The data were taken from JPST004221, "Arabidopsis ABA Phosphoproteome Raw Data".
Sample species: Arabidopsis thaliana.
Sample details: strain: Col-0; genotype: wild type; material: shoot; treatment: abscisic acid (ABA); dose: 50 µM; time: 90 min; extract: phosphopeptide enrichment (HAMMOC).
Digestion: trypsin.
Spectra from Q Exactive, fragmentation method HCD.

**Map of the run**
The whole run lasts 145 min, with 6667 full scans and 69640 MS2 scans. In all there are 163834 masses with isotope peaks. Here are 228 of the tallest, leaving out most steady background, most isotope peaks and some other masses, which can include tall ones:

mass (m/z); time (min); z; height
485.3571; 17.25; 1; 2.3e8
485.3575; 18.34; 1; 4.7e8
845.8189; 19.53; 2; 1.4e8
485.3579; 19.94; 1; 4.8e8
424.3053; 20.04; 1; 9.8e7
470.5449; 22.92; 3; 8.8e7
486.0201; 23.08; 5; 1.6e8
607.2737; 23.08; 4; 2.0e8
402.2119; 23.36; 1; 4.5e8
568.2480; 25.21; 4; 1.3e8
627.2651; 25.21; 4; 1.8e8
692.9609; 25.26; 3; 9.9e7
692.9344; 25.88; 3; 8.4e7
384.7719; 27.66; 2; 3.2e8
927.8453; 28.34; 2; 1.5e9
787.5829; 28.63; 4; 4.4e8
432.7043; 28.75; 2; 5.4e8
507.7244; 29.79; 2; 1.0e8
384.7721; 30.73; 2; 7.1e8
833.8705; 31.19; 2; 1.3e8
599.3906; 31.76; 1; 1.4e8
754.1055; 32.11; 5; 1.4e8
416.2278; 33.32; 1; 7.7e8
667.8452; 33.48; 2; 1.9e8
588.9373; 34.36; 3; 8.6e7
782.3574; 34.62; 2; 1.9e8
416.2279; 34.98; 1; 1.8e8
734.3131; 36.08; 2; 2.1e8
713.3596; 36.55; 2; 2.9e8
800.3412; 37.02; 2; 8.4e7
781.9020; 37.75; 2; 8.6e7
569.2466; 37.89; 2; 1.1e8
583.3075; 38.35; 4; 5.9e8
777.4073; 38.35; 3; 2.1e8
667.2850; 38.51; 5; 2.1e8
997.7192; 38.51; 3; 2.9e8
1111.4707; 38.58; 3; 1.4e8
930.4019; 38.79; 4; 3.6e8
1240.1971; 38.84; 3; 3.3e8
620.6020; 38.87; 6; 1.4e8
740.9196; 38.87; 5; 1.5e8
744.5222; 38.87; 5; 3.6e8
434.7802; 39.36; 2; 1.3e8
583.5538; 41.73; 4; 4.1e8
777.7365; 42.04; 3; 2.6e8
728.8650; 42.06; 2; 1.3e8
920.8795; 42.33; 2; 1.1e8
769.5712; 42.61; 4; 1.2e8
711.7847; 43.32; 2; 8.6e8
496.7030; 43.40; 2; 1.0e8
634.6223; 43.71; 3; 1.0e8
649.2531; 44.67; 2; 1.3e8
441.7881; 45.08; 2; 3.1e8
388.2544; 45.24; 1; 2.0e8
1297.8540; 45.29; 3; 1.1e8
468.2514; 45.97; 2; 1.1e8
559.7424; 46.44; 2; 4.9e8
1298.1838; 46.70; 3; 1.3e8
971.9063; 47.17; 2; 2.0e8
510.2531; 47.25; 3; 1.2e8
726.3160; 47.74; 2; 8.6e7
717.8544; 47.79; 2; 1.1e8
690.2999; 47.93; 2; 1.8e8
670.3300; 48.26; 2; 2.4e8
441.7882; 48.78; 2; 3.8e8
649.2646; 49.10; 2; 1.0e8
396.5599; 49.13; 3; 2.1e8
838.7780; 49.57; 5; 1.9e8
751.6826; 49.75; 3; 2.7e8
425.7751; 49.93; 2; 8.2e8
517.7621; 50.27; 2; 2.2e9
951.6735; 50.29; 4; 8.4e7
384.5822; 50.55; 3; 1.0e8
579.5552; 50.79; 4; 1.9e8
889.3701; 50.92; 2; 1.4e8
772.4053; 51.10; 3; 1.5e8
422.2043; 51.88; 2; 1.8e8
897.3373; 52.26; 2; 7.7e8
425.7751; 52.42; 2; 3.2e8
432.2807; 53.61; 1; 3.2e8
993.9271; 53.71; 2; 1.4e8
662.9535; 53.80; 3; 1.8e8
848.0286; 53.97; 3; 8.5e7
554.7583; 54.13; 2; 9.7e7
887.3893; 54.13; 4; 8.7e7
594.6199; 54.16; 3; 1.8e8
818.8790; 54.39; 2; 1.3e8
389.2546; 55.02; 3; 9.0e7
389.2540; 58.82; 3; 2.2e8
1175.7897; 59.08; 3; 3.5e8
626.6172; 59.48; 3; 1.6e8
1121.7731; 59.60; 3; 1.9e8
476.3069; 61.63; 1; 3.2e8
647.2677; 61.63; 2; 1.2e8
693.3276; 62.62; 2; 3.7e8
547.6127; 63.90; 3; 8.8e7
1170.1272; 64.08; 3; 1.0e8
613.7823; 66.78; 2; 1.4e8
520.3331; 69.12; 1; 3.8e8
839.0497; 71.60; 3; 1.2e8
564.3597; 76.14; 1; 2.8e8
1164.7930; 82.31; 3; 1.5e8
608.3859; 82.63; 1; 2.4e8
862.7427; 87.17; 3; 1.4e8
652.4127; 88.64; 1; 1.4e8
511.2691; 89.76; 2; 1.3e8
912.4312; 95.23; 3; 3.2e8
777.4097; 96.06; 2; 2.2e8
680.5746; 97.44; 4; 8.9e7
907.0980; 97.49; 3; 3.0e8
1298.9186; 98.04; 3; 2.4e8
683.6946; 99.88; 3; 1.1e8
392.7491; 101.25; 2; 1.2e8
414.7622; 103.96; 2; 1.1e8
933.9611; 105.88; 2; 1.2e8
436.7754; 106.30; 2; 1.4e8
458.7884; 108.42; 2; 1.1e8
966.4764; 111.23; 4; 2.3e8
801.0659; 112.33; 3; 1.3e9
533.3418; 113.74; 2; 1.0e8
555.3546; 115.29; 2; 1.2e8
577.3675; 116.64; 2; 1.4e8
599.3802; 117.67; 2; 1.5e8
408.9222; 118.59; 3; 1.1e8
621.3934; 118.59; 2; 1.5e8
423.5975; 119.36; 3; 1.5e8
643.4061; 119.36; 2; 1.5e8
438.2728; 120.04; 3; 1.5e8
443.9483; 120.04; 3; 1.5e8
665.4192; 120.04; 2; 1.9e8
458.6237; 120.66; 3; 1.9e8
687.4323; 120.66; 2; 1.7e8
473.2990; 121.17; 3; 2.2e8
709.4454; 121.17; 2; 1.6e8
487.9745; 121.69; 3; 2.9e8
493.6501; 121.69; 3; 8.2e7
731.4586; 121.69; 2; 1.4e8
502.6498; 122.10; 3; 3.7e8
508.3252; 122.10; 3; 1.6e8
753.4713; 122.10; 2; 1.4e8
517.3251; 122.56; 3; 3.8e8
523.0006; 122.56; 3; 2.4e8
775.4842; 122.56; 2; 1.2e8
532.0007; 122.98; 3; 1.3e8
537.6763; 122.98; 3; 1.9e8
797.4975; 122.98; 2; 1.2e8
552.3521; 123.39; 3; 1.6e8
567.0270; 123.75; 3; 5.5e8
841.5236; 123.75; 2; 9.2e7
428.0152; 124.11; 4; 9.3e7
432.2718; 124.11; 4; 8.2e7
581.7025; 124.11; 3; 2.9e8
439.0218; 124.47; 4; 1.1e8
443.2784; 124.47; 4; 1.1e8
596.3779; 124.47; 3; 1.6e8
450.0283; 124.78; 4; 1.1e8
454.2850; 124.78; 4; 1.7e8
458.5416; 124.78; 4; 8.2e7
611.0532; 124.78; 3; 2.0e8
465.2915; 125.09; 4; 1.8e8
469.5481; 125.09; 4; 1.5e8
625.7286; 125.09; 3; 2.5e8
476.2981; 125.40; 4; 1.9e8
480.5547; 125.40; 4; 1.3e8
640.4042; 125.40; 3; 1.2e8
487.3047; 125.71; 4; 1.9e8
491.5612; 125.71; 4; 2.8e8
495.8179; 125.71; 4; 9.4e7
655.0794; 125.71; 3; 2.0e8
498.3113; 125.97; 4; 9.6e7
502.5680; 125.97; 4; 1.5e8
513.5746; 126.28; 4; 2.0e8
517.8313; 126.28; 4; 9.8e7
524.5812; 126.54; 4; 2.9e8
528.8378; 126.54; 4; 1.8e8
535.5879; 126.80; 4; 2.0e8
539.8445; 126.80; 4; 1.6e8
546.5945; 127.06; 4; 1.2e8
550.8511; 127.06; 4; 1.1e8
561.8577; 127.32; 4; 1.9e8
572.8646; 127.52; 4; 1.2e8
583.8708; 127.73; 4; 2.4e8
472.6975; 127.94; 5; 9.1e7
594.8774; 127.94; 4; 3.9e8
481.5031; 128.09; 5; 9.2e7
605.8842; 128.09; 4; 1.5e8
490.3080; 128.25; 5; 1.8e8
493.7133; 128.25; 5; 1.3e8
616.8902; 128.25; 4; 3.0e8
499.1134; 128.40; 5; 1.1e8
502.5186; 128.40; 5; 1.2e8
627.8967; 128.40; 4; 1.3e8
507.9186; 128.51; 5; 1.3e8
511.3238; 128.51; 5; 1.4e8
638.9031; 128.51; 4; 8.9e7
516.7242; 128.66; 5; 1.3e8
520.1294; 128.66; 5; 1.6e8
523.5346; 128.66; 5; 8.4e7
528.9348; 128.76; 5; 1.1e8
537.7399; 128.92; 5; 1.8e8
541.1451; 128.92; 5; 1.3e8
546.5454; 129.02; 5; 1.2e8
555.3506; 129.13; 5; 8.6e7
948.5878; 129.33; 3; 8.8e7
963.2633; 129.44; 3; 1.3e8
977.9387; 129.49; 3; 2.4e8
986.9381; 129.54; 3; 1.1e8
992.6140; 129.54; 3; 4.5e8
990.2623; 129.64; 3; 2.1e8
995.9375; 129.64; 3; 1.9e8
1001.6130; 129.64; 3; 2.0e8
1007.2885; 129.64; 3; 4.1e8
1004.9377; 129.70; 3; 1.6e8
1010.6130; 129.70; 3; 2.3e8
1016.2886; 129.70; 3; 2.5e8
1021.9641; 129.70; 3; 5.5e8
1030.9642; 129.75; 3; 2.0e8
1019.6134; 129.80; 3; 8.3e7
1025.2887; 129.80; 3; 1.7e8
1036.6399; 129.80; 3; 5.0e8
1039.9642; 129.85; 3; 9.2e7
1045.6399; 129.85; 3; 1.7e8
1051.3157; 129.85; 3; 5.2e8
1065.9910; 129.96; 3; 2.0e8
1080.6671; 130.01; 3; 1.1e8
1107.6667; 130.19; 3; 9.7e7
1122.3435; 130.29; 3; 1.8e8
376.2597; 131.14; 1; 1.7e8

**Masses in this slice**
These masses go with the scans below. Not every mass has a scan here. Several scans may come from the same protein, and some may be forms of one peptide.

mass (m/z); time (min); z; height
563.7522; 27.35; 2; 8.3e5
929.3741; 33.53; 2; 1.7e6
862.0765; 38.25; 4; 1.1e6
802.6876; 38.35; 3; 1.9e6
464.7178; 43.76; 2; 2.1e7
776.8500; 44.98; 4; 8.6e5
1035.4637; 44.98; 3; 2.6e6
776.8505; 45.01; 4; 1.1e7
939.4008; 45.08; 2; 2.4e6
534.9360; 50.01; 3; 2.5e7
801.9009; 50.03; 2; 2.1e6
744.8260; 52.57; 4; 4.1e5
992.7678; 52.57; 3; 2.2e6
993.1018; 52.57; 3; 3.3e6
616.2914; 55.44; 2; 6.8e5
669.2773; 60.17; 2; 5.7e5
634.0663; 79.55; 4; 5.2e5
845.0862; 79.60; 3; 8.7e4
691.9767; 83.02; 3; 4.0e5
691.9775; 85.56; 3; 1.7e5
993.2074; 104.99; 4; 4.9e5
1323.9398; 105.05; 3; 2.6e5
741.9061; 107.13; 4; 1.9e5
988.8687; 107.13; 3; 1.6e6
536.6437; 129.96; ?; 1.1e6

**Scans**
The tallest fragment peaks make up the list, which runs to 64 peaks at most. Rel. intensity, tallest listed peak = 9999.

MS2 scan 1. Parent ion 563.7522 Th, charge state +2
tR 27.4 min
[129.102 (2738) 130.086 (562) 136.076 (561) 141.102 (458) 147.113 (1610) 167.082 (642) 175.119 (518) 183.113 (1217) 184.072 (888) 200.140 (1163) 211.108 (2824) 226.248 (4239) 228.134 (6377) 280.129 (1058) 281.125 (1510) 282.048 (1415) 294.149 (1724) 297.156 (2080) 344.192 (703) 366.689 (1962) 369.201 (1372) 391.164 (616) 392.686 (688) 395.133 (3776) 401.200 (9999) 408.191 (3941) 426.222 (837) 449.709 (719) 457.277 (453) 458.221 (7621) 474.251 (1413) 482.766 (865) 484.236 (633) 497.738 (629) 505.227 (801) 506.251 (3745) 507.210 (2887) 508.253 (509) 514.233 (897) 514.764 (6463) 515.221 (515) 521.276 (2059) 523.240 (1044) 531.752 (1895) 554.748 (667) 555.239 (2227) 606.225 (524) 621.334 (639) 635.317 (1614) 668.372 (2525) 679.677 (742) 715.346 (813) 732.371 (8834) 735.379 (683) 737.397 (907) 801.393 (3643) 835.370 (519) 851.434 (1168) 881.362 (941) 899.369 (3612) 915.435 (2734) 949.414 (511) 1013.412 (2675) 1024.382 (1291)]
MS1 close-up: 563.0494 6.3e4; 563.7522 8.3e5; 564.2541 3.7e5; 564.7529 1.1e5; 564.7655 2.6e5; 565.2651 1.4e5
Labelled peaks: y1 = 147.113; y2 = 294.149; y3 = 408.191; y4 = 521.276; y5 = 635.317; y6 = 732.371; y6^2 = 366.689; y7 = 899.369; y8 = 1013.412; y8^2 = 507.210; b2 = 228.134; b3 = 395.133; b5 = 606.225; y1-H2O = 129.102; y1-NH3 = 130.086; y3-CH4SO = 344.192; y3-NH3 = 391.164; y4-CH4SO = 457.277; y6-CH4SO = 668.372; y6-NH3 = 715.346; y7-H3PO4 = 801.393; y7-CH4SO = 835.370; y7-H2O = 881.362; y7-H3PO4^2 = 401.200; y8-H3PO4 = 915.435; y8-CH4SO = 949.414; y8-H3PO4^2 = 458.221; b2-NH3 = 211.108; b3-H3PO4 = 297.156; b5-H3PO4 = 508.253; b6-H3PO4 = 621.334; b7-H3PO4 = 735.379; a2 = 200.140; precursor-H3PO4^2 = 514.764; precursor-CH4SO^2 = 531.752; precursor-H2O^2 = 554.748; precursor-NH3^2 = 555.239; int. NS(ph) = 282.048
Sequence: INS(ph)PNLNM(ox)K 0.99

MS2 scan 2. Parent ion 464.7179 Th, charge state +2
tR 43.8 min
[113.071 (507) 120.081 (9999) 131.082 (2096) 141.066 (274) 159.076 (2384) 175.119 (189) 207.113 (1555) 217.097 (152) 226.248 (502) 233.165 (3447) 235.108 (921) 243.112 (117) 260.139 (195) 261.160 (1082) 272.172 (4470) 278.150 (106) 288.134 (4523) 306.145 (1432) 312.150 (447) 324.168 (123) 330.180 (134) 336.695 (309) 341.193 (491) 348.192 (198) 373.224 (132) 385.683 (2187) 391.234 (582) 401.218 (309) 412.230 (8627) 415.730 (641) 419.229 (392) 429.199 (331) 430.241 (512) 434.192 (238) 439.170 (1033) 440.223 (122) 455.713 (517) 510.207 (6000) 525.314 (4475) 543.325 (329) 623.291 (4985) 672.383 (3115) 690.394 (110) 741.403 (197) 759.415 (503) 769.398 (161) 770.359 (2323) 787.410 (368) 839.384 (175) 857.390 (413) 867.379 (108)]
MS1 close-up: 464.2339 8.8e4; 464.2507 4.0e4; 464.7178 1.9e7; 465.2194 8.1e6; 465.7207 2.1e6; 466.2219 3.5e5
Labelled peaks: y1 = 175.119; y2 = 272.172; y3 = 439.170; y4 = 510.207; y5 = 623.291; y5^2 = 312.150; y6 = 770.359; y6^2 = 385.683; y7 = 857.390; y7^2 = 429.199; b2 = 159.076; b3 = 306.145; b4 = 419.229; y3-H3PO4 = 341.193; y4-H3PO4 = 412.230; y5-H3PO4 = 525.314; y6-H3PO4 = 672.383; y6-H3PO4^2 = 336.695; y7-H3PO4 = 759.415; y7-H2O = 839.384; b2-H2O = 141.066; b3-H2O = 288.134; b4-H2O = 401.218; a2 = 131.082; a3 = 278.150; a4 = 391.234; precursor-H3PO4^2 = 415.730; precursor-H2O^2 = 455.713; int. SF-CO = 207.113; int. SF-H2O = 217.097; int. FI-CO = 233.165; int. SF = 235.108; int. FI = 261.160; int. SFI-H2O = 330.180; int. SFI = 348.192; immonium F = 120.081
Sequence: ASFIAS(ph)PR 0.99

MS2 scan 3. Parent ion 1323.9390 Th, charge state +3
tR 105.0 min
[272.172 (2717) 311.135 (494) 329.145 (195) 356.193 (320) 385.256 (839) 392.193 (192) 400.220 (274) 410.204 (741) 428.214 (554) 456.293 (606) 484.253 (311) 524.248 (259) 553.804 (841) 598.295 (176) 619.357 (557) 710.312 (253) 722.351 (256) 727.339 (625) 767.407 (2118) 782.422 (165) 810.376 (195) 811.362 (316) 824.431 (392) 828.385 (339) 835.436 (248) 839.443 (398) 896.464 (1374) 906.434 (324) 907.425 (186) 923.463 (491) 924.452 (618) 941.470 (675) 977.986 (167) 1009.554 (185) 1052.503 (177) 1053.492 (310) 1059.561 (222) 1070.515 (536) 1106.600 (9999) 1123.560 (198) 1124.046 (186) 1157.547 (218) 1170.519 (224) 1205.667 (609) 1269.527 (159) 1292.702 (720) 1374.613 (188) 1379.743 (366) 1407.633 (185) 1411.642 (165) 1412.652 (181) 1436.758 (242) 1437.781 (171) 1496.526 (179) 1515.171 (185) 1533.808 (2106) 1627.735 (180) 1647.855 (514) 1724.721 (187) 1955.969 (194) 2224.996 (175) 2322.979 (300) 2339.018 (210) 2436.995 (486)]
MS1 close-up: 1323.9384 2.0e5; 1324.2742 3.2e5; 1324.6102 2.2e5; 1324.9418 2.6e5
Labelled peaks: y2 = 272.172; y3 = 385.256; y4 = 456.293; y5 = 619.357; y6 = 782.422; y7 = 839.443; y8 = 896.464; y9 = 1009.554; y10 = 1106.600; y10^2 = 553.804; y11 = 1205.667; y12 = 1292.702; y13 = 1379.743; y14 = 1436.758; y15 = 1533.808; y15^2 = 767.407; y16 = 1647.855; y16^2 = 824.431; y19^2 = 977.986; y22^2 = 1123.560; y29^2 = 1515.171; b3 = 356.193; b4 = 484.253; b5 = 598.295; b6 = 727.339; b7 = 828.385; b8 = 941.470; b9 = 1070.515; b10 = 1157.547; b15 = 1724.721; b22 = 2436.995; b6-NH3 = 710.312; b7-H2O = 810.376; b7-NH3 = 811.362; b8-H2O = 923.463; b8-NH3 = 924.452; b9-H2O = 1052.503; b9-NH3 = 1053.492; b13-H3PO4 = 1411.642; b21-H3PO4 = 2224.996; b22-H3PO4 = 2339.018; int. PGSS = 329.145; int. PGSSV = 428.214; b13-H3PO4 M+1 = 1412.652
Sequence: NLQQNETIESGS(ph)QSQGSFSGYNPGSSVPLGGYYALPR 0.50 / NLQQNETIESGSQS(ph)QGSFSGYNPGSSVPLGGYYALPR 0.25 / NLQQNETIESGSQSQGS(ph)FSGYNPGSSVPLGGYYALPR 0.15 / NLQQNETIESGSQSQGSFS(ph)GYNPGSSVPLGGYYALPR 0.05
Positional isomers that this scan does not fully resolve.

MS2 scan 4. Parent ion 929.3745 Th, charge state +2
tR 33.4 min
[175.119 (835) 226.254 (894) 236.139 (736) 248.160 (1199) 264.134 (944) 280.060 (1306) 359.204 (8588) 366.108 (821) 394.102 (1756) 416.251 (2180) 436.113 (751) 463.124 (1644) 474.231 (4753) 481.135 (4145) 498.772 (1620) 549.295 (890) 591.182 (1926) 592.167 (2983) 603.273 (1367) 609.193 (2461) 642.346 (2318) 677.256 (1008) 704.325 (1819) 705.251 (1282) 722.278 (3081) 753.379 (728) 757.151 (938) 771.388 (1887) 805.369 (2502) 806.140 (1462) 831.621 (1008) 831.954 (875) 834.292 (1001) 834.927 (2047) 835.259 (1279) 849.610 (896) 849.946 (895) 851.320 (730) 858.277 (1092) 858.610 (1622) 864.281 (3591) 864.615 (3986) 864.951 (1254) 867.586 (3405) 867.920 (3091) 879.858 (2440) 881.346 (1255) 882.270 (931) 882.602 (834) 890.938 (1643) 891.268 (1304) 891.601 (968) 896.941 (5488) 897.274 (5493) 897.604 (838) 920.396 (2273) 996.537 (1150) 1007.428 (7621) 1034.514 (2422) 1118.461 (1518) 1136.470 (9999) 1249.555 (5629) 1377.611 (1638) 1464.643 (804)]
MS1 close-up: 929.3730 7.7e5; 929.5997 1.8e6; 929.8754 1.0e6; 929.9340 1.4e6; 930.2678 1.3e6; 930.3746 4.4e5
Labelled peaks: y1 = 175.119; y3 = 359.204; y4 = 474.231; y5 = 603.273; y6 = 704.325; y7 = 805.369; y8 = 920.396; y9 = 1007.428; y10 = 1136.470; y11 = 1249.555; y12 = 1377.611; y13 = 1464.643; b2 = 280.060; b3 = 394.102; b4 = 481.135; b5 = 609.193; b6 = 722.278; b7 = 851.320; y10-H2O = 1118.461; b4-H2O = 463.124; b5-H2O = 591.182; b5-NH3 = 592.167; b6-NH3 = 705.251; b7-NH3 = 834.292; a3 = 366.108
Sequence: C(triox)QNSQIESDTTEDPSR 0.85

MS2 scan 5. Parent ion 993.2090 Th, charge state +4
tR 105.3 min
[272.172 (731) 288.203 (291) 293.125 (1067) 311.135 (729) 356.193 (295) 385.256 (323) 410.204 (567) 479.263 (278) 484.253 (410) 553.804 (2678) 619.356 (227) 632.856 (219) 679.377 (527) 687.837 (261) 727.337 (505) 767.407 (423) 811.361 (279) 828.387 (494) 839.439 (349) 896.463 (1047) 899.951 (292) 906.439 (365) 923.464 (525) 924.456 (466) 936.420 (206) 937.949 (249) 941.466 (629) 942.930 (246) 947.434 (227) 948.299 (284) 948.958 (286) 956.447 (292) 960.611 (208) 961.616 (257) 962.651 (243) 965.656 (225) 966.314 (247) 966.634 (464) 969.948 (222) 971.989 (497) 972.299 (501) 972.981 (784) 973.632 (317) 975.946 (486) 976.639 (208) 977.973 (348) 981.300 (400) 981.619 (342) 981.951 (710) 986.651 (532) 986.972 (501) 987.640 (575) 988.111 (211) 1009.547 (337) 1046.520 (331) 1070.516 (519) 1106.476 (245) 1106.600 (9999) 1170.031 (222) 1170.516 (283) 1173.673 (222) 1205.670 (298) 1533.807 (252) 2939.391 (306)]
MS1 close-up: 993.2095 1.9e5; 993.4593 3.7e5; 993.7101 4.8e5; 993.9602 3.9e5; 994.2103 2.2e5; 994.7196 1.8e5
Labelled peaks: y2 = 272.172; y3 = 385.256; y5 = 619.356; y7 = 839.439; y8 = 896.463; y9 = 1009.547; y10 = 1106.600; y10^2 = 553.804; y11 = 1205.670; y15 = 1533.807; y15^2 = 767.407; y35^4 = 936.420; b3 = 356.193; b4 = 484.253; b6 = 727.337; b7 = 828.387; b8 = 941.466; b9 = 1070.516; b7-NH3 = 811.361; b8-H2O = 923.464
Sequence: NLQQNETIESGSQS(ph)QGSFSGYNPGSSVPLGGYYALPR 0.20 / NLQQNETIESGS(ph)QSQGSFSGYNPGSSVPLGGYYALPR 0.20 / NLQQNETIESGSQSQGS(ph)FSGYNPGSSVPLGGYYALPR 0.20 / NLQQNETIES(ph)GSQSQGSFSGYNPGSSVPLGGYYALPR 0.15
Positional isomers that this scan does not fully resolve.

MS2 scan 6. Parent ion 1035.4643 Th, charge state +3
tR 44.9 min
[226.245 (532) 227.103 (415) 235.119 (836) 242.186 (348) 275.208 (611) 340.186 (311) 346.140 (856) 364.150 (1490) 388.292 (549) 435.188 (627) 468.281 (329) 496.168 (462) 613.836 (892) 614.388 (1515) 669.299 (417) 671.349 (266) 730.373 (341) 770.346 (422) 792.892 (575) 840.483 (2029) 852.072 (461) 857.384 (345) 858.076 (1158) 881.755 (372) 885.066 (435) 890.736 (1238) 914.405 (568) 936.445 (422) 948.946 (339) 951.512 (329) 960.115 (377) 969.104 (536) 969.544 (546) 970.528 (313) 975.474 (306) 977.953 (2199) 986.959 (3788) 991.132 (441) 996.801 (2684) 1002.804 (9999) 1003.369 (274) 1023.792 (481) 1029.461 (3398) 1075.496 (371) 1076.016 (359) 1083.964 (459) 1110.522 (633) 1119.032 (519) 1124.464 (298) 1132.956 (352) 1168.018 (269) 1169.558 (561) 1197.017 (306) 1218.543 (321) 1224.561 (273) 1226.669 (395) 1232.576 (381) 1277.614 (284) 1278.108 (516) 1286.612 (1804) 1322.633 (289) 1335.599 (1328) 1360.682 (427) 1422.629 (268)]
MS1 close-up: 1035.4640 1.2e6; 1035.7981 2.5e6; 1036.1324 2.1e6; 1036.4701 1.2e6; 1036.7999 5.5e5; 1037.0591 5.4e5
Labelled peaks: y2 = 275.208; y3 = 388.292; y5 = 614.388; y7 = 840.483; y10 = 1226.669; y10^2 = 613.836; y11^2 = 671.349; y14^2 = 792.892; y21^2 = 1168.018; y22^2 = 1218.543; y24^2 = 1335.599; b3 = 364.150; b4 = 435.188; b6 = 669.299; b7 = 770.346; b8 = 857.384; b9 = 914.405; b11 = 1110.522; b12 = 1224.561; b21^2 = 1132.956; y8-H2O = 951.512; y17-H3PO4^2 = 948.946; y21-H3PO4^2 = 1119.032; y22-H3PO4^2 = 1169.558; y24-H3PO4^2 = 1286.612; b3-H2O = 346.140; b14-H3PO4 = 1422.629; b21-H3PO4^2 = 1083.964; b23-H3PO4^2 = 1197.017; precursor-H3PO4^3 = 1002.804; precursor-H2O^3 = 1029.461; int. EP = 227.103; int. PH = 235.119; int. LK = 242.186; int. PEL = 340.186; int. PELK = 468.281
Sequence: EAYAPHTSGPVNES(ph)GGEDEKEPEPELKK 0.99

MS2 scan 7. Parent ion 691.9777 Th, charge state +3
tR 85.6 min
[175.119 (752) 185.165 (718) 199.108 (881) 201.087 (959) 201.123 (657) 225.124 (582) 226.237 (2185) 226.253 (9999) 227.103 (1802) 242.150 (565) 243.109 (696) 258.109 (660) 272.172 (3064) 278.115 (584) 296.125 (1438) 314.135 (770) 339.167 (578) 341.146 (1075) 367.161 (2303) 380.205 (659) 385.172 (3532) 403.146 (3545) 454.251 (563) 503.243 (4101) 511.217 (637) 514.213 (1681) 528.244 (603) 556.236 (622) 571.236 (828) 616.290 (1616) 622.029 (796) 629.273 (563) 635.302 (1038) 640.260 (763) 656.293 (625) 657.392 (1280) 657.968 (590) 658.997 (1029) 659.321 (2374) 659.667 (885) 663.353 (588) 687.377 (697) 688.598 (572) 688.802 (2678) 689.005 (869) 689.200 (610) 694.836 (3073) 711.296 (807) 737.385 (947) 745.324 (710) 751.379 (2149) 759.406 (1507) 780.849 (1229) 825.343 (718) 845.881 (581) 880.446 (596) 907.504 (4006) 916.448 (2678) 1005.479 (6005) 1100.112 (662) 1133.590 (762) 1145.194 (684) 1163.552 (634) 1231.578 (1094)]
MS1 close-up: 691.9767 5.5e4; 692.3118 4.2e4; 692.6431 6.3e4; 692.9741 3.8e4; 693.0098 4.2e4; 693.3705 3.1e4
Labelled peaks: y1 = 175.119; y2 = 272.172; y8 = 1005.479; y8^2 = 503.243; y10 = 1231.578; y10^2 = 616.290; y14^2 = 780.849; b3 = 314.135; b4 = 385.172; b5 = 514.213; b6 = 571.236; y8-H3PO4 = 907.504; y8-H3PO4^2 = 454.251; y10-H3PO4 = 1133.590; b3-H2O = 296.125; b4-H2O = 367.161; b7-H2O = 640.260; b8-H2O = 711.296; b9-H2O = 825.343; precursor-H3PO4^3 = 659.321; int. PE-CO = 199.108; int. AE = 201.087; int. PE = 227.103; int. QI = 242.150; int. AEG = 258.109; int. NPE = 341.146
Sequence: (pyro)-QTTAEGSANPEPDQILS(ph)PR 0.90

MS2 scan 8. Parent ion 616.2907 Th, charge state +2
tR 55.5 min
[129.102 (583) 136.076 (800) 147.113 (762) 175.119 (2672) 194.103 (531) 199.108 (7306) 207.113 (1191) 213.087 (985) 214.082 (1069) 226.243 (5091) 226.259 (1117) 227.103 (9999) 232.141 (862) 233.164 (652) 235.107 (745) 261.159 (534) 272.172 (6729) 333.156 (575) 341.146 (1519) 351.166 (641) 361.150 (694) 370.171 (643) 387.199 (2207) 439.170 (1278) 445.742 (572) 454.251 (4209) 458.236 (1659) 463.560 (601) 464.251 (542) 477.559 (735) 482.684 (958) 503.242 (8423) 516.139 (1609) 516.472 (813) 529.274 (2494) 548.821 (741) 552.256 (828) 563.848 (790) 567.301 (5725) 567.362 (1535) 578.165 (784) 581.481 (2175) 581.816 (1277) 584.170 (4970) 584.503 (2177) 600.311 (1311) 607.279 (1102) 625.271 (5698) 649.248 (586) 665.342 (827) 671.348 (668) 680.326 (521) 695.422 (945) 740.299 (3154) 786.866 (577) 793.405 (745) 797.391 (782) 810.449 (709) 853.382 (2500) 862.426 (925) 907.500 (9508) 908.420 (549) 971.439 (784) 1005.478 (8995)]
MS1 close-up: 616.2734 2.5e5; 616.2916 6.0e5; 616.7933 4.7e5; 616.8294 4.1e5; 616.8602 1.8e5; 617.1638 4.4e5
Against scan 7, this peptide measures about 842.34 Da lighter. Shared peaks include scan 7's y1, y2, y8 and y8^2.
Labelled peaks: y1 = 175.119; y2 = 272.172; y3 = 439.170; y4 = 552.256; y5 = 665.342; y7 = 908.420; y8 = 1005.478; y8^2 = 503.242; b2 = 227.103; b6 = 680.326; b7 = 793.405; y5-H3PO4 = 567.362; y6-H3PO4 = 695.422; y7-H3PO4 = 810.449; y8-H3PO4 = 907.500; y8-H3PO4^2 = 454.251; b8-H3PO4 = 862.426; a2 = 199.108; precursor-H3PO4^2 = 567.301; int. PD = 213.087; int. PDQ = 341.146
Sequence: PEPDQILS(ph)PR 0.99

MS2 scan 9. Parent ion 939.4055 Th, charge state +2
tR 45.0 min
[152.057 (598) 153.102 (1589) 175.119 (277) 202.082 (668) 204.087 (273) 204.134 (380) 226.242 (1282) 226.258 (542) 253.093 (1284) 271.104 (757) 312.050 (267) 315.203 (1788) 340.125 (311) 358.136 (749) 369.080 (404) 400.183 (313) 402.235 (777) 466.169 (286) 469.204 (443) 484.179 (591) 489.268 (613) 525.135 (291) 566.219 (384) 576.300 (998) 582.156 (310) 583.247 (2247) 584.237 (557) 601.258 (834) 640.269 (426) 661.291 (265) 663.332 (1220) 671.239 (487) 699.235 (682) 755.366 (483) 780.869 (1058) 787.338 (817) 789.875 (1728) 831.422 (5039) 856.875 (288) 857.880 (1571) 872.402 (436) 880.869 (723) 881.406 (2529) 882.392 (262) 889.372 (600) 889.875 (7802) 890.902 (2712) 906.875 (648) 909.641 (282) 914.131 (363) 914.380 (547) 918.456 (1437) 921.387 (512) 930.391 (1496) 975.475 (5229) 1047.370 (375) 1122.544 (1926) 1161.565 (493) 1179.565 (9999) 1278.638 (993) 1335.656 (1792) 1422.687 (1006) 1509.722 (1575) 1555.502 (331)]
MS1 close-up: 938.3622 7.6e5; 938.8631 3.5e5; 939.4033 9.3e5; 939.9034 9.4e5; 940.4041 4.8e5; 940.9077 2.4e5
Labelled peaks: y3 = 315.203; y4 = 402.235; y5 = 489.268; y6 = 576.300; y7 = 663.332; y9 = 831.422; y10 = 918.456; y11 = 975.475; y12 = 1122.544; y13 = 1179.565; y14 = 1278.638; y15 = 1335.656; y16 = 1422.687; y17 = 1509.722; y17^2 = 755.366; b2 = 202.082; b3 = 369.080; b7 = 699.235; b11 = 1047.370; y13-H2O = 1161.565; y18-H3PO4^2 = 789.875; b3-H3PO4 = 271.104; b4-H3PO4 = 358.136; b5-H2O = 525.135; b6-H2O = 582.156; b7-H3PO4 = 601.258; a7 = 671.239; precursor-H2O^2 = 930.391
Sequence: NSS(ph)SSGVGFGSPASSSSPAK 0.85

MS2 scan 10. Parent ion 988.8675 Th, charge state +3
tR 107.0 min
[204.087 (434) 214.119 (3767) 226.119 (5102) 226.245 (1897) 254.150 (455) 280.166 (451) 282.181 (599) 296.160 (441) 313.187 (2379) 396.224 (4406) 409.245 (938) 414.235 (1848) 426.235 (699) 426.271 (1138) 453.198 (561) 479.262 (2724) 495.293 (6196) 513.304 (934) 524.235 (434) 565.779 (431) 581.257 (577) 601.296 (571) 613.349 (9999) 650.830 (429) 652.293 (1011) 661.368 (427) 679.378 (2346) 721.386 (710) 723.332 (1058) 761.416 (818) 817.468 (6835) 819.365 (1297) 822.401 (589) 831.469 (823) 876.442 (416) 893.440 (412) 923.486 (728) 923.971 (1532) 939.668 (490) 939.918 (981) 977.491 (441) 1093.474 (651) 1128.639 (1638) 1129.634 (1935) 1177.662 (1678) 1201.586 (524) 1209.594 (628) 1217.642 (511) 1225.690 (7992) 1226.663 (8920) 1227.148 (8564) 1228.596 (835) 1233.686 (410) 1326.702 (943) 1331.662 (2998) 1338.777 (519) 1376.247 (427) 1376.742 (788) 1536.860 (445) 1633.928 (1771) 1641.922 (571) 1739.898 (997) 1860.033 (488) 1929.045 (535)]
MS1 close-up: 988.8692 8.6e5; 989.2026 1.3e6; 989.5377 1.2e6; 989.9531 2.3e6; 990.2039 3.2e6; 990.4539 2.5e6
Labelled peaks: y8 = 831.469; y11 = 1128.639; y12 = 1225.690; y12^2 = 613.349; y13 = 1338.777; y16 = 1633.928; y16^2 = 817.468; y18 = 1860.033; y25^2 = 1326.702; y26^2 = 1376.247; b2 = 214.119; b3 = 313.187; b4 = 414.235; b5 = 513.304; b12 = 1331.662; b16 = 1739.898; y19-H3PO4 = 1929.045; y23-H3PO4^2 = 1177.662; y23-H2O^2 = 1217.642; b3-NH3 = 296.160; b4-H2O = 396.224; b5-H2O = 495.293; b12-H3PO4 = 1233.686; b16-H3PO4 = 1641.922; int. PPTL = 409.245; int. PTVK = 426.271; y11 M+1 = 1129.634; y26^2 M+1 = 1376.742
Sequence: NVVTVPTVKS(ph)PEPPTLPPTVSAIAQSVR 0.85

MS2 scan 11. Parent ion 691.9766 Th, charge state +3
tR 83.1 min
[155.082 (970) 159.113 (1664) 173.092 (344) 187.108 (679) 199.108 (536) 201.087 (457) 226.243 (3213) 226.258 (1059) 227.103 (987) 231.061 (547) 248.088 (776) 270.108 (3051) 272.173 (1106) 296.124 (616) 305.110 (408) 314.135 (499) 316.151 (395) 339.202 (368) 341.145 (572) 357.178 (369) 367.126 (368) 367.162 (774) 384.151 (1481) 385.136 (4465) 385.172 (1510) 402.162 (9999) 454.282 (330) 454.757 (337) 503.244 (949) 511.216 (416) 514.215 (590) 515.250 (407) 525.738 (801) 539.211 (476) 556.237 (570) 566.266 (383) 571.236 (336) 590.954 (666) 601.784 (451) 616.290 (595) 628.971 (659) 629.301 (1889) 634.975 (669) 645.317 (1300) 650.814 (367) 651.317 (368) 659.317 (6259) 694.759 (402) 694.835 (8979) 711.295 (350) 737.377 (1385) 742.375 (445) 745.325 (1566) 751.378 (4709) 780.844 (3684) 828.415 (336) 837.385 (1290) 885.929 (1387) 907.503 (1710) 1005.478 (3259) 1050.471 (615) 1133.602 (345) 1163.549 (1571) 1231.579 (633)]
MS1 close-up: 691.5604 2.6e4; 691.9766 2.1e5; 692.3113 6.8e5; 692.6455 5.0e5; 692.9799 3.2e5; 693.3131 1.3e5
The same precursor as scan 7, but 3 min earlier. Shared peaks include that scan's b4, b5, b6, y2, y8, y8^2, y10 and y10^2.
Labelled peaks: y2 = 272.173; y8 = 1005.478; y8^2 = 503.244; y10 = 1231.579; y10^2 = 616.290; b3 = 314.135; b4 = 385.172; b5 = 514.215; b6 = 571.236; y4-H3PO4 = 454.282; y8-H3PO4 = 907.503; y10-H3PO4 = 1133.602; b3-H2O = 296.124; b4-H2O = 367.162; b8-H2O = 711.295; a4 = 357.178; precursor-H3PO4^3 = 659.317; int. NPE = 341.145
Sequence: (pyro)-QTTAEGSANPEPDQILS(ph)PR 0.90

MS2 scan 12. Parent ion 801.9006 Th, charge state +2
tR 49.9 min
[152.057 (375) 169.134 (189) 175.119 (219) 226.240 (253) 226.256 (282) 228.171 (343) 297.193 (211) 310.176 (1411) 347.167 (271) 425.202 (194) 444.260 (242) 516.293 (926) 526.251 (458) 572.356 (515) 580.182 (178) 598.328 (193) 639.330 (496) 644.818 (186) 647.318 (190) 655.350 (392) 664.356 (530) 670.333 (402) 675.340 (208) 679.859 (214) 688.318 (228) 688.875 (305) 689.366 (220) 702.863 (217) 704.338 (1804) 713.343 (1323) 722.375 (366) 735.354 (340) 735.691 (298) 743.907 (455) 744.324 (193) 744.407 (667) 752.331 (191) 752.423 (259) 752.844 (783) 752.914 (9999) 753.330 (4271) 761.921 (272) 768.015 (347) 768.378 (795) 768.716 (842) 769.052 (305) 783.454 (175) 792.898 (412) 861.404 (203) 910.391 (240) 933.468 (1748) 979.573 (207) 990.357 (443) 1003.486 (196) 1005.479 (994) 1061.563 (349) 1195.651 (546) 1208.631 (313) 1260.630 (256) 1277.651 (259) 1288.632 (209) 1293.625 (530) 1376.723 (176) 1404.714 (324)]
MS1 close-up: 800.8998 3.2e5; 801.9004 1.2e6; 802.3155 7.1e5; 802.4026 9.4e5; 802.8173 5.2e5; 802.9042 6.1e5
Labelled peaks: y2 = 310.176; y3 = 425.202; y4 = 526.251; y6 = 722.375; y8 = 933.468; y9 = 1061.563; y10 = 1208.631; y11^2 = 688.318; b2 = 228.171; b5 = 670.333; b11 = 1293.625; b11^2 = 647.318; y11-H3PO4 = 1277.651; y11-H3PO4^2 = 639.330; y12-H3PO4 = 1376.723; b3-H3PO4 = 297.193; b4-H3PO4 = 444.260; b5-H3PO4 = 572.356; b7-H3PO4 = 783.454; b9-H3PO4 = 979.573; b11-H3PO4 = 1195.651; b11-H3PO4^2 = 598.328; b12-H3PO4^2 = 679.859; precursor-H3PO4^2 = 752.914; precursor-H2O^2 = 792.898
Sequence: KVS(ph)FKPNPVTDYK 0.99

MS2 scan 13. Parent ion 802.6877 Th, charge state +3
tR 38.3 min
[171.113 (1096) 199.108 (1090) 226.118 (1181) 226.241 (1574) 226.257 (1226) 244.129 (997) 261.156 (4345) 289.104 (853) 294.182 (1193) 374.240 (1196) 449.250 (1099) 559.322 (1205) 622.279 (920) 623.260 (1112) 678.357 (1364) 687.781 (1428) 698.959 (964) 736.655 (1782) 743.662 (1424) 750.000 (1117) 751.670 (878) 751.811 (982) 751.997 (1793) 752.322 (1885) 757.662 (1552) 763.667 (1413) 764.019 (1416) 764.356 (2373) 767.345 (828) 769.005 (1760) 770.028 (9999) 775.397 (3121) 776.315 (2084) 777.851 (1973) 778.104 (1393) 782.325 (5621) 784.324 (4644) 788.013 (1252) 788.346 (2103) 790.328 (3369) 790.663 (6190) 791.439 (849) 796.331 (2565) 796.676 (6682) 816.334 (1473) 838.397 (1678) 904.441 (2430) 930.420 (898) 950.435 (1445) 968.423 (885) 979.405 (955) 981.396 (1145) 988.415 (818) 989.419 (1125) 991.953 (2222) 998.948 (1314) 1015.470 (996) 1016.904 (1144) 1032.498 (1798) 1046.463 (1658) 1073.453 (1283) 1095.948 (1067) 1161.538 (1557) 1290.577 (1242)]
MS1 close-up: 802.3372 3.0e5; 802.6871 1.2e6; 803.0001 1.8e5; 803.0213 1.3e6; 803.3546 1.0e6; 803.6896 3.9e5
Labelled peaks: y2 = 261.156; y3 = 374.240; y5 = 559.322; y7 = 775.397; y8 = 904.441; y9 = 1032.498; y10 = 1161.538; y11 = 1290.577; y14^2 = 838.397; y16^2 = 979.405; y17^3 = 698.959; y18^3 = 736.655; y19^3 = 769.005; b2 = 199.108; b4 = 449.250; b8 = 988.415; b10^2 = 623.260; b11^2 = 687.781; b12^2 = 751.811; b13^2 = 816.334; b16^2 = 981.396; b17^2 = 1016.904; b18^2 = 1073.453; y2-NH3 = 244.129; y9-NH3 = 1015.470; y16-H3PO4^2 = 930.420; y17-H3PO4^2 = 998.948; b3-H2O = 294.182; b13-H3PO4^2 = 767.345; a2 = 171.113; precursor-H3PO4^3 = 770.028; precursor-H2O^3 = 796.676
Sequence: TPLHS(ph)DEKQEEQESENALNK 0.99

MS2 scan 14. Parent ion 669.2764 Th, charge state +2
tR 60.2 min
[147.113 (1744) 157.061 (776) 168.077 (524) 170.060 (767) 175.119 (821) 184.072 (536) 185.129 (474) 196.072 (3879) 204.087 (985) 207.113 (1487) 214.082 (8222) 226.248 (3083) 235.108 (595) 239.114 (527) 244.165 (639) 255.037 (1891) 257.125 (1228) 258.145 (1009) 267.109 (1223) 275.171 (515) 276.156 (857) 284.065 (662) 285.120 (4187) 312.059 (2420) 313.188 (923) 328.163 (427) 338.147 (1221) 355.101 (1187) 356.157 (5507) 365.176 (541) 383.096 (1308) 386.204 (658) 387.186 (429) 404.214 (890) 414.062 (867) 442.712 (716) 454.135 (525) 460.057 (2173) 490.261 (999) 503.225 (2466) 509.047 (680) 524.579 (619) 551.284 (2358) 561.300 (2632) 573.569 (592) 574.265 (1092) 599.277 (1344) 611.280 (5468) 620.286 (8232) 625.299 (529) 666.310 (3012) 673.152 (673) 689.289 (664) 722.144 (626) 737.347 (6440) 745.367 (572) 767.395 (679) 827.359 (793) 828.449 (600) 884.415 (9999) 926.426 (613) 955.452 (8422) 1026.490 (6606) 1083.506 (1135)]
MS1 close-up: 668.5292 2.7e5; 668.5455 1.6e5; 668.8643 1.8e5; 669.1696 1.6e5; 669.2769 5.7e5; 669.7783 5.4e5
Labelled peaks: y1 = 147.113; y2 = 276.156; y3 = 404.214; y4 = 551.284; y5 = 666.310; y6 = 737.347; y7 = 884.415; y7^2 = 442.712; y8 = 955.452; y9 = 1026.490; y10 = 1083.506; b2 = 255.037; b3 = 312.059; b4 = 383.096; b5 = 454.135; y2-H2O = 258.145; y3-H2O = 386.204; y3-NH3 = 387.186; b2-H3PO4 = 157.061; b3-H3PO4 = 214.082; b4-H3PO4 = 285.120; b5-H3PO4 = 356.157; b6-H3PO4 = 503.225; b7-H3PO4 = 574.265; b8-H3PO4 = 689.289; a3 = 284.065; a4 = 355.101; precursor-H3PO4^2 = 620.286
Sequence: SS(ph)GAAFADFQEK 0.50 / S(ph)SGAAFADFQEK 0.45
Positional isomers that this scan does not fully resolve.

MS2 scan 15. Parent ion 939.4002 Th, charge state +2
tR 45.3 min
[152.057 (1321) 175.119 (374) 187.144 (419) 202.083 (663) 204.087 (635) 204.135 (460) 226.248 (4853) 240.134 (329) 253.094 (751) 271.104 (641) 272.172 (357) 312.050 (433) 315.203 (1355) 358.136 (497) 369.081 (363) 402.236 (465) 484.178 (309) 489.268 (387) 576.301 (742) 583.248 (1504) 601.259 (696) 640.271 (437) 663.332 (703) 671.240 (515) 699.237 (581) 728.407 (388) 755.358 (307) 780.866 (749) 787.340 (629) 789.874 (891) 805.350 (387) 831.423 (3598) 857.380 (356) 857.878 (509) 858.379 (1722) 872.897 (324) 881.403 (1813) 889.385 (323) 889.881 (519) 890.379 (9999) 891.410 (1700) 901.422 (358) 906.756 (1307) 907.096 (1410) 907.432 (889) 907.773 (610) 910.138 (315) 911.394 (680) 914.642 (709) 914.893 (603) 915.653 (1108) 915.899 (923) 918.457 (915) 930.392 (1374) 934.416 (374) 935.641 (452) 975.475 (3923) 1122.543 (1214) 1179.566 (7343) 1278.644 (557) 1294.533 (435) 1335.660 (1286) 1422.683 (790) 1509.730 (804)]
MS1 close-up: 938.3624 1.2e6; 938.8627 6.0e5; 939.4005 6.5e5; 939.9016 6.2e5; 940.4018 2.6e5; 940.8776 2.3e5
The same precursor as scan 9 and at about the same time. Shared peaks include scan 9's y11, y12, y13, y14, y15, y16, y17 and y17^2.
Labelled peaks: y3 = 315.203; y4 = 402.236; y5 = 489.268; y6 = 576.301; y7 = 663.332; y9 = 831.423; y10 = 918.457; y11 = 975.475; y12 = 1122.543; y13 = 1179.566; y14 = 1278.644; y15 = 1335.660; y16 = 1422.683; y17 = 1509.730; y17^2 = 755.358; b2 = 202.083; b3 = 369.081; b7 = 699.237; y10-NH3 = 901.422; y18-H3PO4^2 = 789.874; b3-H3PO4 = 271.104; b4-H3PO4 = 358.136; b7-H3PO4 = 601.259; b9-H3PO4 = 805.350; a7 = 671.240; precursor-H2O^2 = 930.392
Sequence: NSS(ph)SSGVGFGSPASSSSPAK 0.95

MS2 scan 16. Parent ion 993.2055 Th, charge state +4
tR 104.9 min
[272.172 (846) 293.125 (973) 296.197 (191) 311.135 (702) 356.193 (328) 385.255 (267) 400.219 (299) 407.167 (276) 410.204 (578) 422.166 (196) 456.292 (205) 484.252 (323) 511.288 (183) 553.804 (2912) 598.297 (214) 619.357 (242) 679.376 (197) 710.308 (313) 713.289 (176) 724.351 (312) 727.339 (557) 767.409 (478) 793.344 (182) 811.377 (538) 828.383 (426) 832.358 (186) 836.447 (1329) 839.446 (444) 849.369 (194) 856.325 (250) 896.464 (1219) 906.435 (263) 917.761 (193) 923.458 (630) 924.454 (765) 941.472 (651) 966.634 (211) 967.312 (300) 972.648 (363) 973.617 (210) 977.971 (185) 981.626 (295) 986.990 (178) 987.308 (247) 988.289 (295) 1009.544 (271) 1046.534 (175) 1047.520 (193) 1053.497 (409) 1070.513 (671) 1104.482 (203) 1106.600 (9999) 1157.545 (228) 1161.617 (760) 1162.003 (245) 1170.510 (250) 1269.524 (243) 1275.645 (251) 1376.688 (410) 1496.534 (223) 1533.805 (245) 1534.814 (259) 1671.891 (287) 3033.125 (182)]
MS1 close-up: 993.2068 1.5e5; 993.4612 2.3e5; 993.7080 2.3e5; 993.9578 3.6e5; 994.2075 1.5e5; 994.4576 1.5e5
Labelled peaks: y2 = 272.172; y3 = 385.255; y4 = 456.292; y5 = 619.357; y7 = 839.446; y8 = 896.464; y9 = 1009.544; y10 = 1106.600; y10^2 = 553.804; y15 = 1533.805; y15^2 = 767.409; b3 = 356.193; b4 = 484.252; b5 = 598.297; b6 = 727.339; b7 = 828.383; b8 = 941.472; b9 = 1070.513; b10 = 1157.545; b6-NH3 = 710.308; b8-H2O = 923.458; b8-NH3 = 924.454; b9-NH3 = 1053.497; int. SGYN = 422.166; y15 M+1 = 1534.814
Sequence: NLQQNETIESGS(ph)QSQGSFSGYNPGSSVPLGGYYALPR 0.25 / NLQQNETIESGSQS(ph)QGSFSGYNPGSSVPLGGYYALPR 0.25 / NLQQNETIESGSQSQGS(ph)FSGYNPGSSVPLGGYYALPR 0.25 / NLQQNETIESGSQSQGSFS(ph)GYNPGSSVPLGGYYALPR 0.10
Positional isomers that this scan does not fully resolve.

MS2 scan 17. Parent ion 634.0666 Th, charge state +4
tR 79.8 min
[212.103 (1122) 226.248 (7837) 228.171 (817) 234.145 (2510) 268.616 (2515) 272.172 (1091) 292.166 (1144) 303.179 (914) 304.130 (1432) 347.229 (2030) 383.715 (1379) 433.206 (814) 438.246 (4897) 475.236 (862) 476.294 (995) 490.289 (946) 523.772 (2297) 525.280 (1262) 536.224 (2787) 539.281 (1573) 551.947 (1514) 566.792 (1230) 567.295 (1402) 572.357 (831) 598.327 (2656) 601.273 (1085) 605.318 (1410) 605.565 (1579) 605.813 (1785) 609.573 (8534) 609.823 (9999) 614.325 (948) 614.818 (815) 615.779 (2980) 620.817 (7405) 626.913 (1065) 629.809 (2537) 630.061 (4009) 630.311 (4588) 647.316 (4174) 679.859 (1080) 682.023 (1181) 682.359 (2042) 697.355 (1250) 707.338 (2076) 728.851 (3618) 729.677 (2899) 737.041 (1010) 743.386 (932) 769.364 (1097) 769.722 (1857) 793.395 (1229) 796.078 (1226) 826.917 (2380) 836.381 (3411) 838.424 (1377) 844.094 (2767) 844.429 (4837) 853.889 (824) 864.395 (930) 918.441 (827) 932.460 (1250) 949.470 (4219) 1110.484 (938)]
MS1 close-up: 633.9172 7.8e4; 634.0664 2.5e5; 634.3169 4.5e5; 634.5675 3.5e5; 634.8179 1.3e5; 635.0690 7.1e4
Labelled peaks: y2 = 234.145; y3 = 347.229; y6 = 707.338; y7 = 836.381; y8 = 949.470; y8^2 = 475.236; y10^2 = 620.817; y14^2 = 826.917; y16^2 = 932.460; y19^3 = 769.364; b2 = 228.171; b9^2 = 539.281; b11^2 = 647.316; b12^2 = 728.851; b18^3 = 729.677; b5-H3PO4 = 572.357; b7-NH3 = 864.395; b9-H3PO4^2 = 490.289; b11-H3PO4^2 = 598.327; b12-H3PO4^2 = 679.859; precursor-H3PO4^4 = 609.573; precursor-NH3^4 = 629.809; precursor-H3PO4^4 M+1 = 609.823; precursor-NH3^4 M+1 = 630.061; precursor-NH3^4 M+2 = 630.311
Sequence: KVS(ph)FKPNPVTDYKLENMDISK 0.99

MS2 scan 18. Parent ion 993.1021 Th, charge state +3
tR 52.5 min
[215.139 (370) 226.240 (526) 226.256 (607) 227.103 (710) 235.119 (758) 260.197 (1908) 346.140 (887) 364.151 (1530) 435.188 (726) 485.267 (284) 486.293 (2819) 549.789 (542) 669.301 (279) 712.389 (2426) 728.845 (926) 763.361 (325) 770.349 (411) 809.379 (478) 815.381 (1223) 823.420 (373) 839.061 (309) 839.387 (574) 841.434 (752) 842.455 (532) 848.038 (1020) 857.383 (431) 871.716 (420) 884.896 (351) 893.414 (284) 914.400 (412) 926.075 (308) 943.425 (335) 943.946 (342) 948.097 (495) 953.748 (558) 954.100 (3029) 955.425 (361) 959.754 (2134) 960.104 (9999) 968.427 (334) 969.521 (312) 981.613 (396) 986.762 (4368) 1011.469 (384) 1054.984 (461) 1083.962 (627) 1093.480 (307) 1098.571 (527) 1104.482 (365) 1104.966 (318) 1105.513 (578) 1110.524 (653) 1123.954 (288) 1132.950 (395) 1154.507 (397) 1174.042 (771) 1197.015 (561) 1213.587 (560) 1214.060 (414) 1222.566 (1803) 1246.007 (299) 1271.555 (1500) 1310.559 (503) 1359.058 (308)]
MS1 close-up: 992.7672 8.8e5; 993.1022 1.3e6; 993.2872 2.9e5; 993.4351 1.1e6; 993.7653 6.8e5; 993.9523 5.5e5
Labelled peaks: y2 = 260.197; y4 = 486.293; y6 = 712.389; y7 = 841.434; y8 = 969.521; y8^2 = 485.267; y9 = 1098.571; y9^2 = 549.789; y10 = 1213.587; y13^2 = 728.845; y21^2 = 1154.507; y23^2 = 1271.555; y24^3 = 871.716; y25^3 = 926.075; b3 = 364.151; b4 = 435.188; b6 = 669.301; b7 = 770.349; b8 = 857.383; b9 = 914.400; b11 = 1110.524; b21^2 = 1132.950; b23^2 = 1246.007; b25^2 = 1359.058; y7-H2O = 823.420; y14-H3PO4^2 = 763.361; y16-H3PO4^2 = 884.896; y20-H3PO4^2 = 1054.984; y21-H3PO4^2 = 1105.513; y22-H3PO4^2 = 1174.042; y23-H3PO4^2 = 1222.566; b3-H2O = 346.140; b21-H3PO4^2 = 1083.962; b21-H2O^2 = 1123.954; b23-H3PO4^2 = 1197.015; precursor-H3PO4^3 = 960.104; precursor-H2O^3 = 986.762; int. EP = 227.103; int. PH = 235.119
Sequence: EAYAPHTSGPVNES(ph)GGEDEKEPEPELK picked at isotope +1 0.99

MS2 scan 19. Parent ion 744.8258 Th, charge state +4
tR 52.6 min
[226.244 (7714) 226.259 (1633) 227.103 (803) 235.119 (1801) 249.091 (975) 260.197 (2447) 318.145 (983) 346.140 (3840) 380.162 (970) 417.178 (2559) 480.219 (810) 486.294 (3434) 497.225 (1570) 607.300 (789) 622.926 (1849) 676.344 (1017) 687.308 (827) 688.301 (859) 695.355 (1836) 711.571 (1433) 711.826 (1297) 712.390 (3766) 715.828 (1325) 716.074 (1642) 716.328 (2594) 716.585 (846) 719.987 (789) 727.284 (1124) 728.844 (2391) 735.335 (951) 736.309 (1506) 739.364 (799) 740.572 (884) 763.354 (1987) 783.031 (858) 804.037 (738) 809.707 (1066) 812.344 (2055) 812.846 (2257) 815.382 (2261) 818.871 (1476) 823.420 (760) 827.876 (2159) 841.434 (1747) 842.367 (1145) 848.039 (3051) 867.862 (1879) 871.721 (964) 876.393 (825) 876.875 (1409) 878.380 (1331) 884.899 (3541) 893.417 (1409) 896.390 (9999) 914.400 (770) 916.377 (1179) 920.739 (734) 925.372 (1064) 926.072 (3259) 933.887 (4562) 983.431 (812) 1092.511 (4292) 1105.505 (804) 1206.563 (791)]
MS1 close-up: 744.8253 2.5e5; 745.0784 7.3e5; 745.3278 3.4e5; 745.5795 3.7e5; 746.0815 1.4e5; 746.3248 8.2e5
Relative to scan 6, the neutral mass is about 128.10 Da lighter. Shared peaks include scan 6's b9. Shifted by that mass, divided by the ion's charge: scan 6's y3 to 260.197 (y2 here), y5 to 486.294 (y4 here), y7 to 712.390 (y6 here), y11^2 to 607.300 (y10^2 here), y14^2 to 728.844 (y13^2 here).
Labelled peaks: y2 = 260.197; y4 = 486.294; y6 = 712.390; y7 = 841.434; y10^2 = 607.300; y13^2 = 728.844; y14^2 = 812.344; y16^2 = 933.887; y16^3 = 622.926; y18^3 = 688.301; y23^3 = 848.039; y24^3 = 871.721; y25^3 = 926.072; b9 = 914.400; y6-NH3 = 695.355; y7-H2O = 823.420; y14-H3PO4^2 = 763.354; y15-H3PO4^2 = 827.876; y15-H2O^2 = 867.862; y16-H3PO4^2 = 884.899; y16-NH3^2 = 925.372; y21-H3PO4^2 = 1105.505; b3-H2O = 346.140; b4-H2O = 417.178; b9-H2O = 896.390; b10-H2O^2 = 497.225; b11-H2O = 1092.511; b12-H2O = 1206.563; precursor-NH3^4 = 740.572; int. EP = 227.103; int. PH = 235.119; int. PHTSG = 480.219; y14^2 M+1 = 812.846
Sequence: EAYAPHTSGPVNES(ph)GGEDEKEPEPELK 0.99

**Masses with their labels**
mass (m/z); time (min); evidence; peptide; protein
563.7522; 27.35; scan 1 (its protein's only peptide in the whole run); INS(ph)PNLNM(ox)K; ABI1 (rests on one peptide)
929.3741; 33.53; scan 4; C(triox)QNSQIESDTTEDPSR; LPA2
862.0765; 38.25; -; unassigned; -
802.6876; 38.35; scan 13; TPLHS(ph)DEKQEEQESENALNK; CHR4
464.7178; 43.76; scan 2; ASFIAS(ph)PR; ZFN1
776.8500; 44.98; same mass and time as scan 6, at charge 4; EAYAPHTSGPVNES(ph)GGEDEKEPEPELKK; CHR4
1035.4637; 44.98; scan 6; EAYAPHTSGPVNES(ph)GGEDEKEPEPELKK; CHR4
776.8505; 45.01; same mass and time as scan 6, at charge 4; EAYAPHTSGPVNES(ph)GGEDEKEPEPELKK; CHR4
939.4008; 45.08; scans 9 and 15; NSS(ph)SSGVGFGSPASSSSPAK; LPA2
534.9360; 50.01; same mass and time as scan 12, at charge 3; KVS(ph)FKPNPVTDYK; T21E18.2
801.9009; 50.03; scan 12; KVS(ph)FKPNPVTDYK; T21E18.2
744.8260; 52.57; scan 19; EAYAPHTSGPVNES(ph)GGEDEKEPEPELK; CHR4
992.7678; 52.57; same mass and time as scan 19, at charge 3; EAYAPHTSGPVNES(ph)GGEDEKEPEPELK; CHR4
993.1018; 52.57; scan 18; EAYAPHTSGPVNES(ph)GGEDEKEPEPELK picked at isotope +1; CHR4
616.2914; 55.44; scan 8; PEPDQILS(ph)PR; PUP18 (or a close relative)
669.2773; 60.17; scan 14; SS(ph)GAAFADFQEK (site uncertain); CHR4
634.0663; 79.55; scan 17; KVS(ph)FKPNPVTDYKLENMDISK; T21E18.2
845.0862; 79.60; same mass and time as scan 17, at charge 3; KVS(ph)FKPNPVTDYKLENMDISK; T21E18.2
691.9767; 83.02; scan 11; (pyro)-QTTAEGSANPEPDQILS(ph)PR; PUP18
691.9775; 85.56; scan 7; (pyro)-QTTAEGSANPEPDQILS(ph)PR; PUP18
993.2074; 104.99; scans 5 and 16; NLQQNETIESGS(ph)QSQGSFSGYNPGSSVPLGGYYALPR (site uncertain); ZFN1
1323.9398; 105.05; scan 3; NLQQNETIESGS(ph)QSQGSFSGYNPGSSVPLGGYYALPR (site uncertain); ZFN1
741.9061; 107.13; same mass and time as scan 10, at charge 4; NVVTVPTVKS(ph)PEPPTLPPTVSAIAQSVR; CHR4
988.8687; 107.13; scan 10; NVVTVPTVKS(ph)PEPPTLPPTVSAIAQSVR; CHR4
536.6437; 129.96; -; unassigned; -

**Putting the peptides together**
- Scans 2, 3 and 16: 2 peptides of Zinc finger CCCH domain-containing protein 33 (ZFN1, Q8GXX7). These scans cover residues 179-186 and 231-267 of its 397 residues. Scan 5 may belong here too.
- Scans 4, 9 and 15: 2 peptides of Protein LPA2 (LPA2, F4KDA6). These scans cover residues 31-46 and 49-68 of its 185 residues.
- Scans 6, 10, 13, 14, 18 and 19: 5 peptides of Protein CHROMATIN REMODELING 4 (CHR4, F4KBP5). These scans cover residues 1341-1368, 1568-1579, 1969-1996 and 2165-2184 of its 2223 residues.
- Scans 7, 8 and 11: 2 peptides of Probable purine permease 18 (PUP18, Q9C508). These scans cover residues 9-27 of its 390 residues. 1 of the peptides could also come from a close relative.
- Scans 12 and 17: 2 peptides of T21E18.2 protein (T21E18.2, Q9LNE9). These scans cover residues 242-262 of its 1628 residues.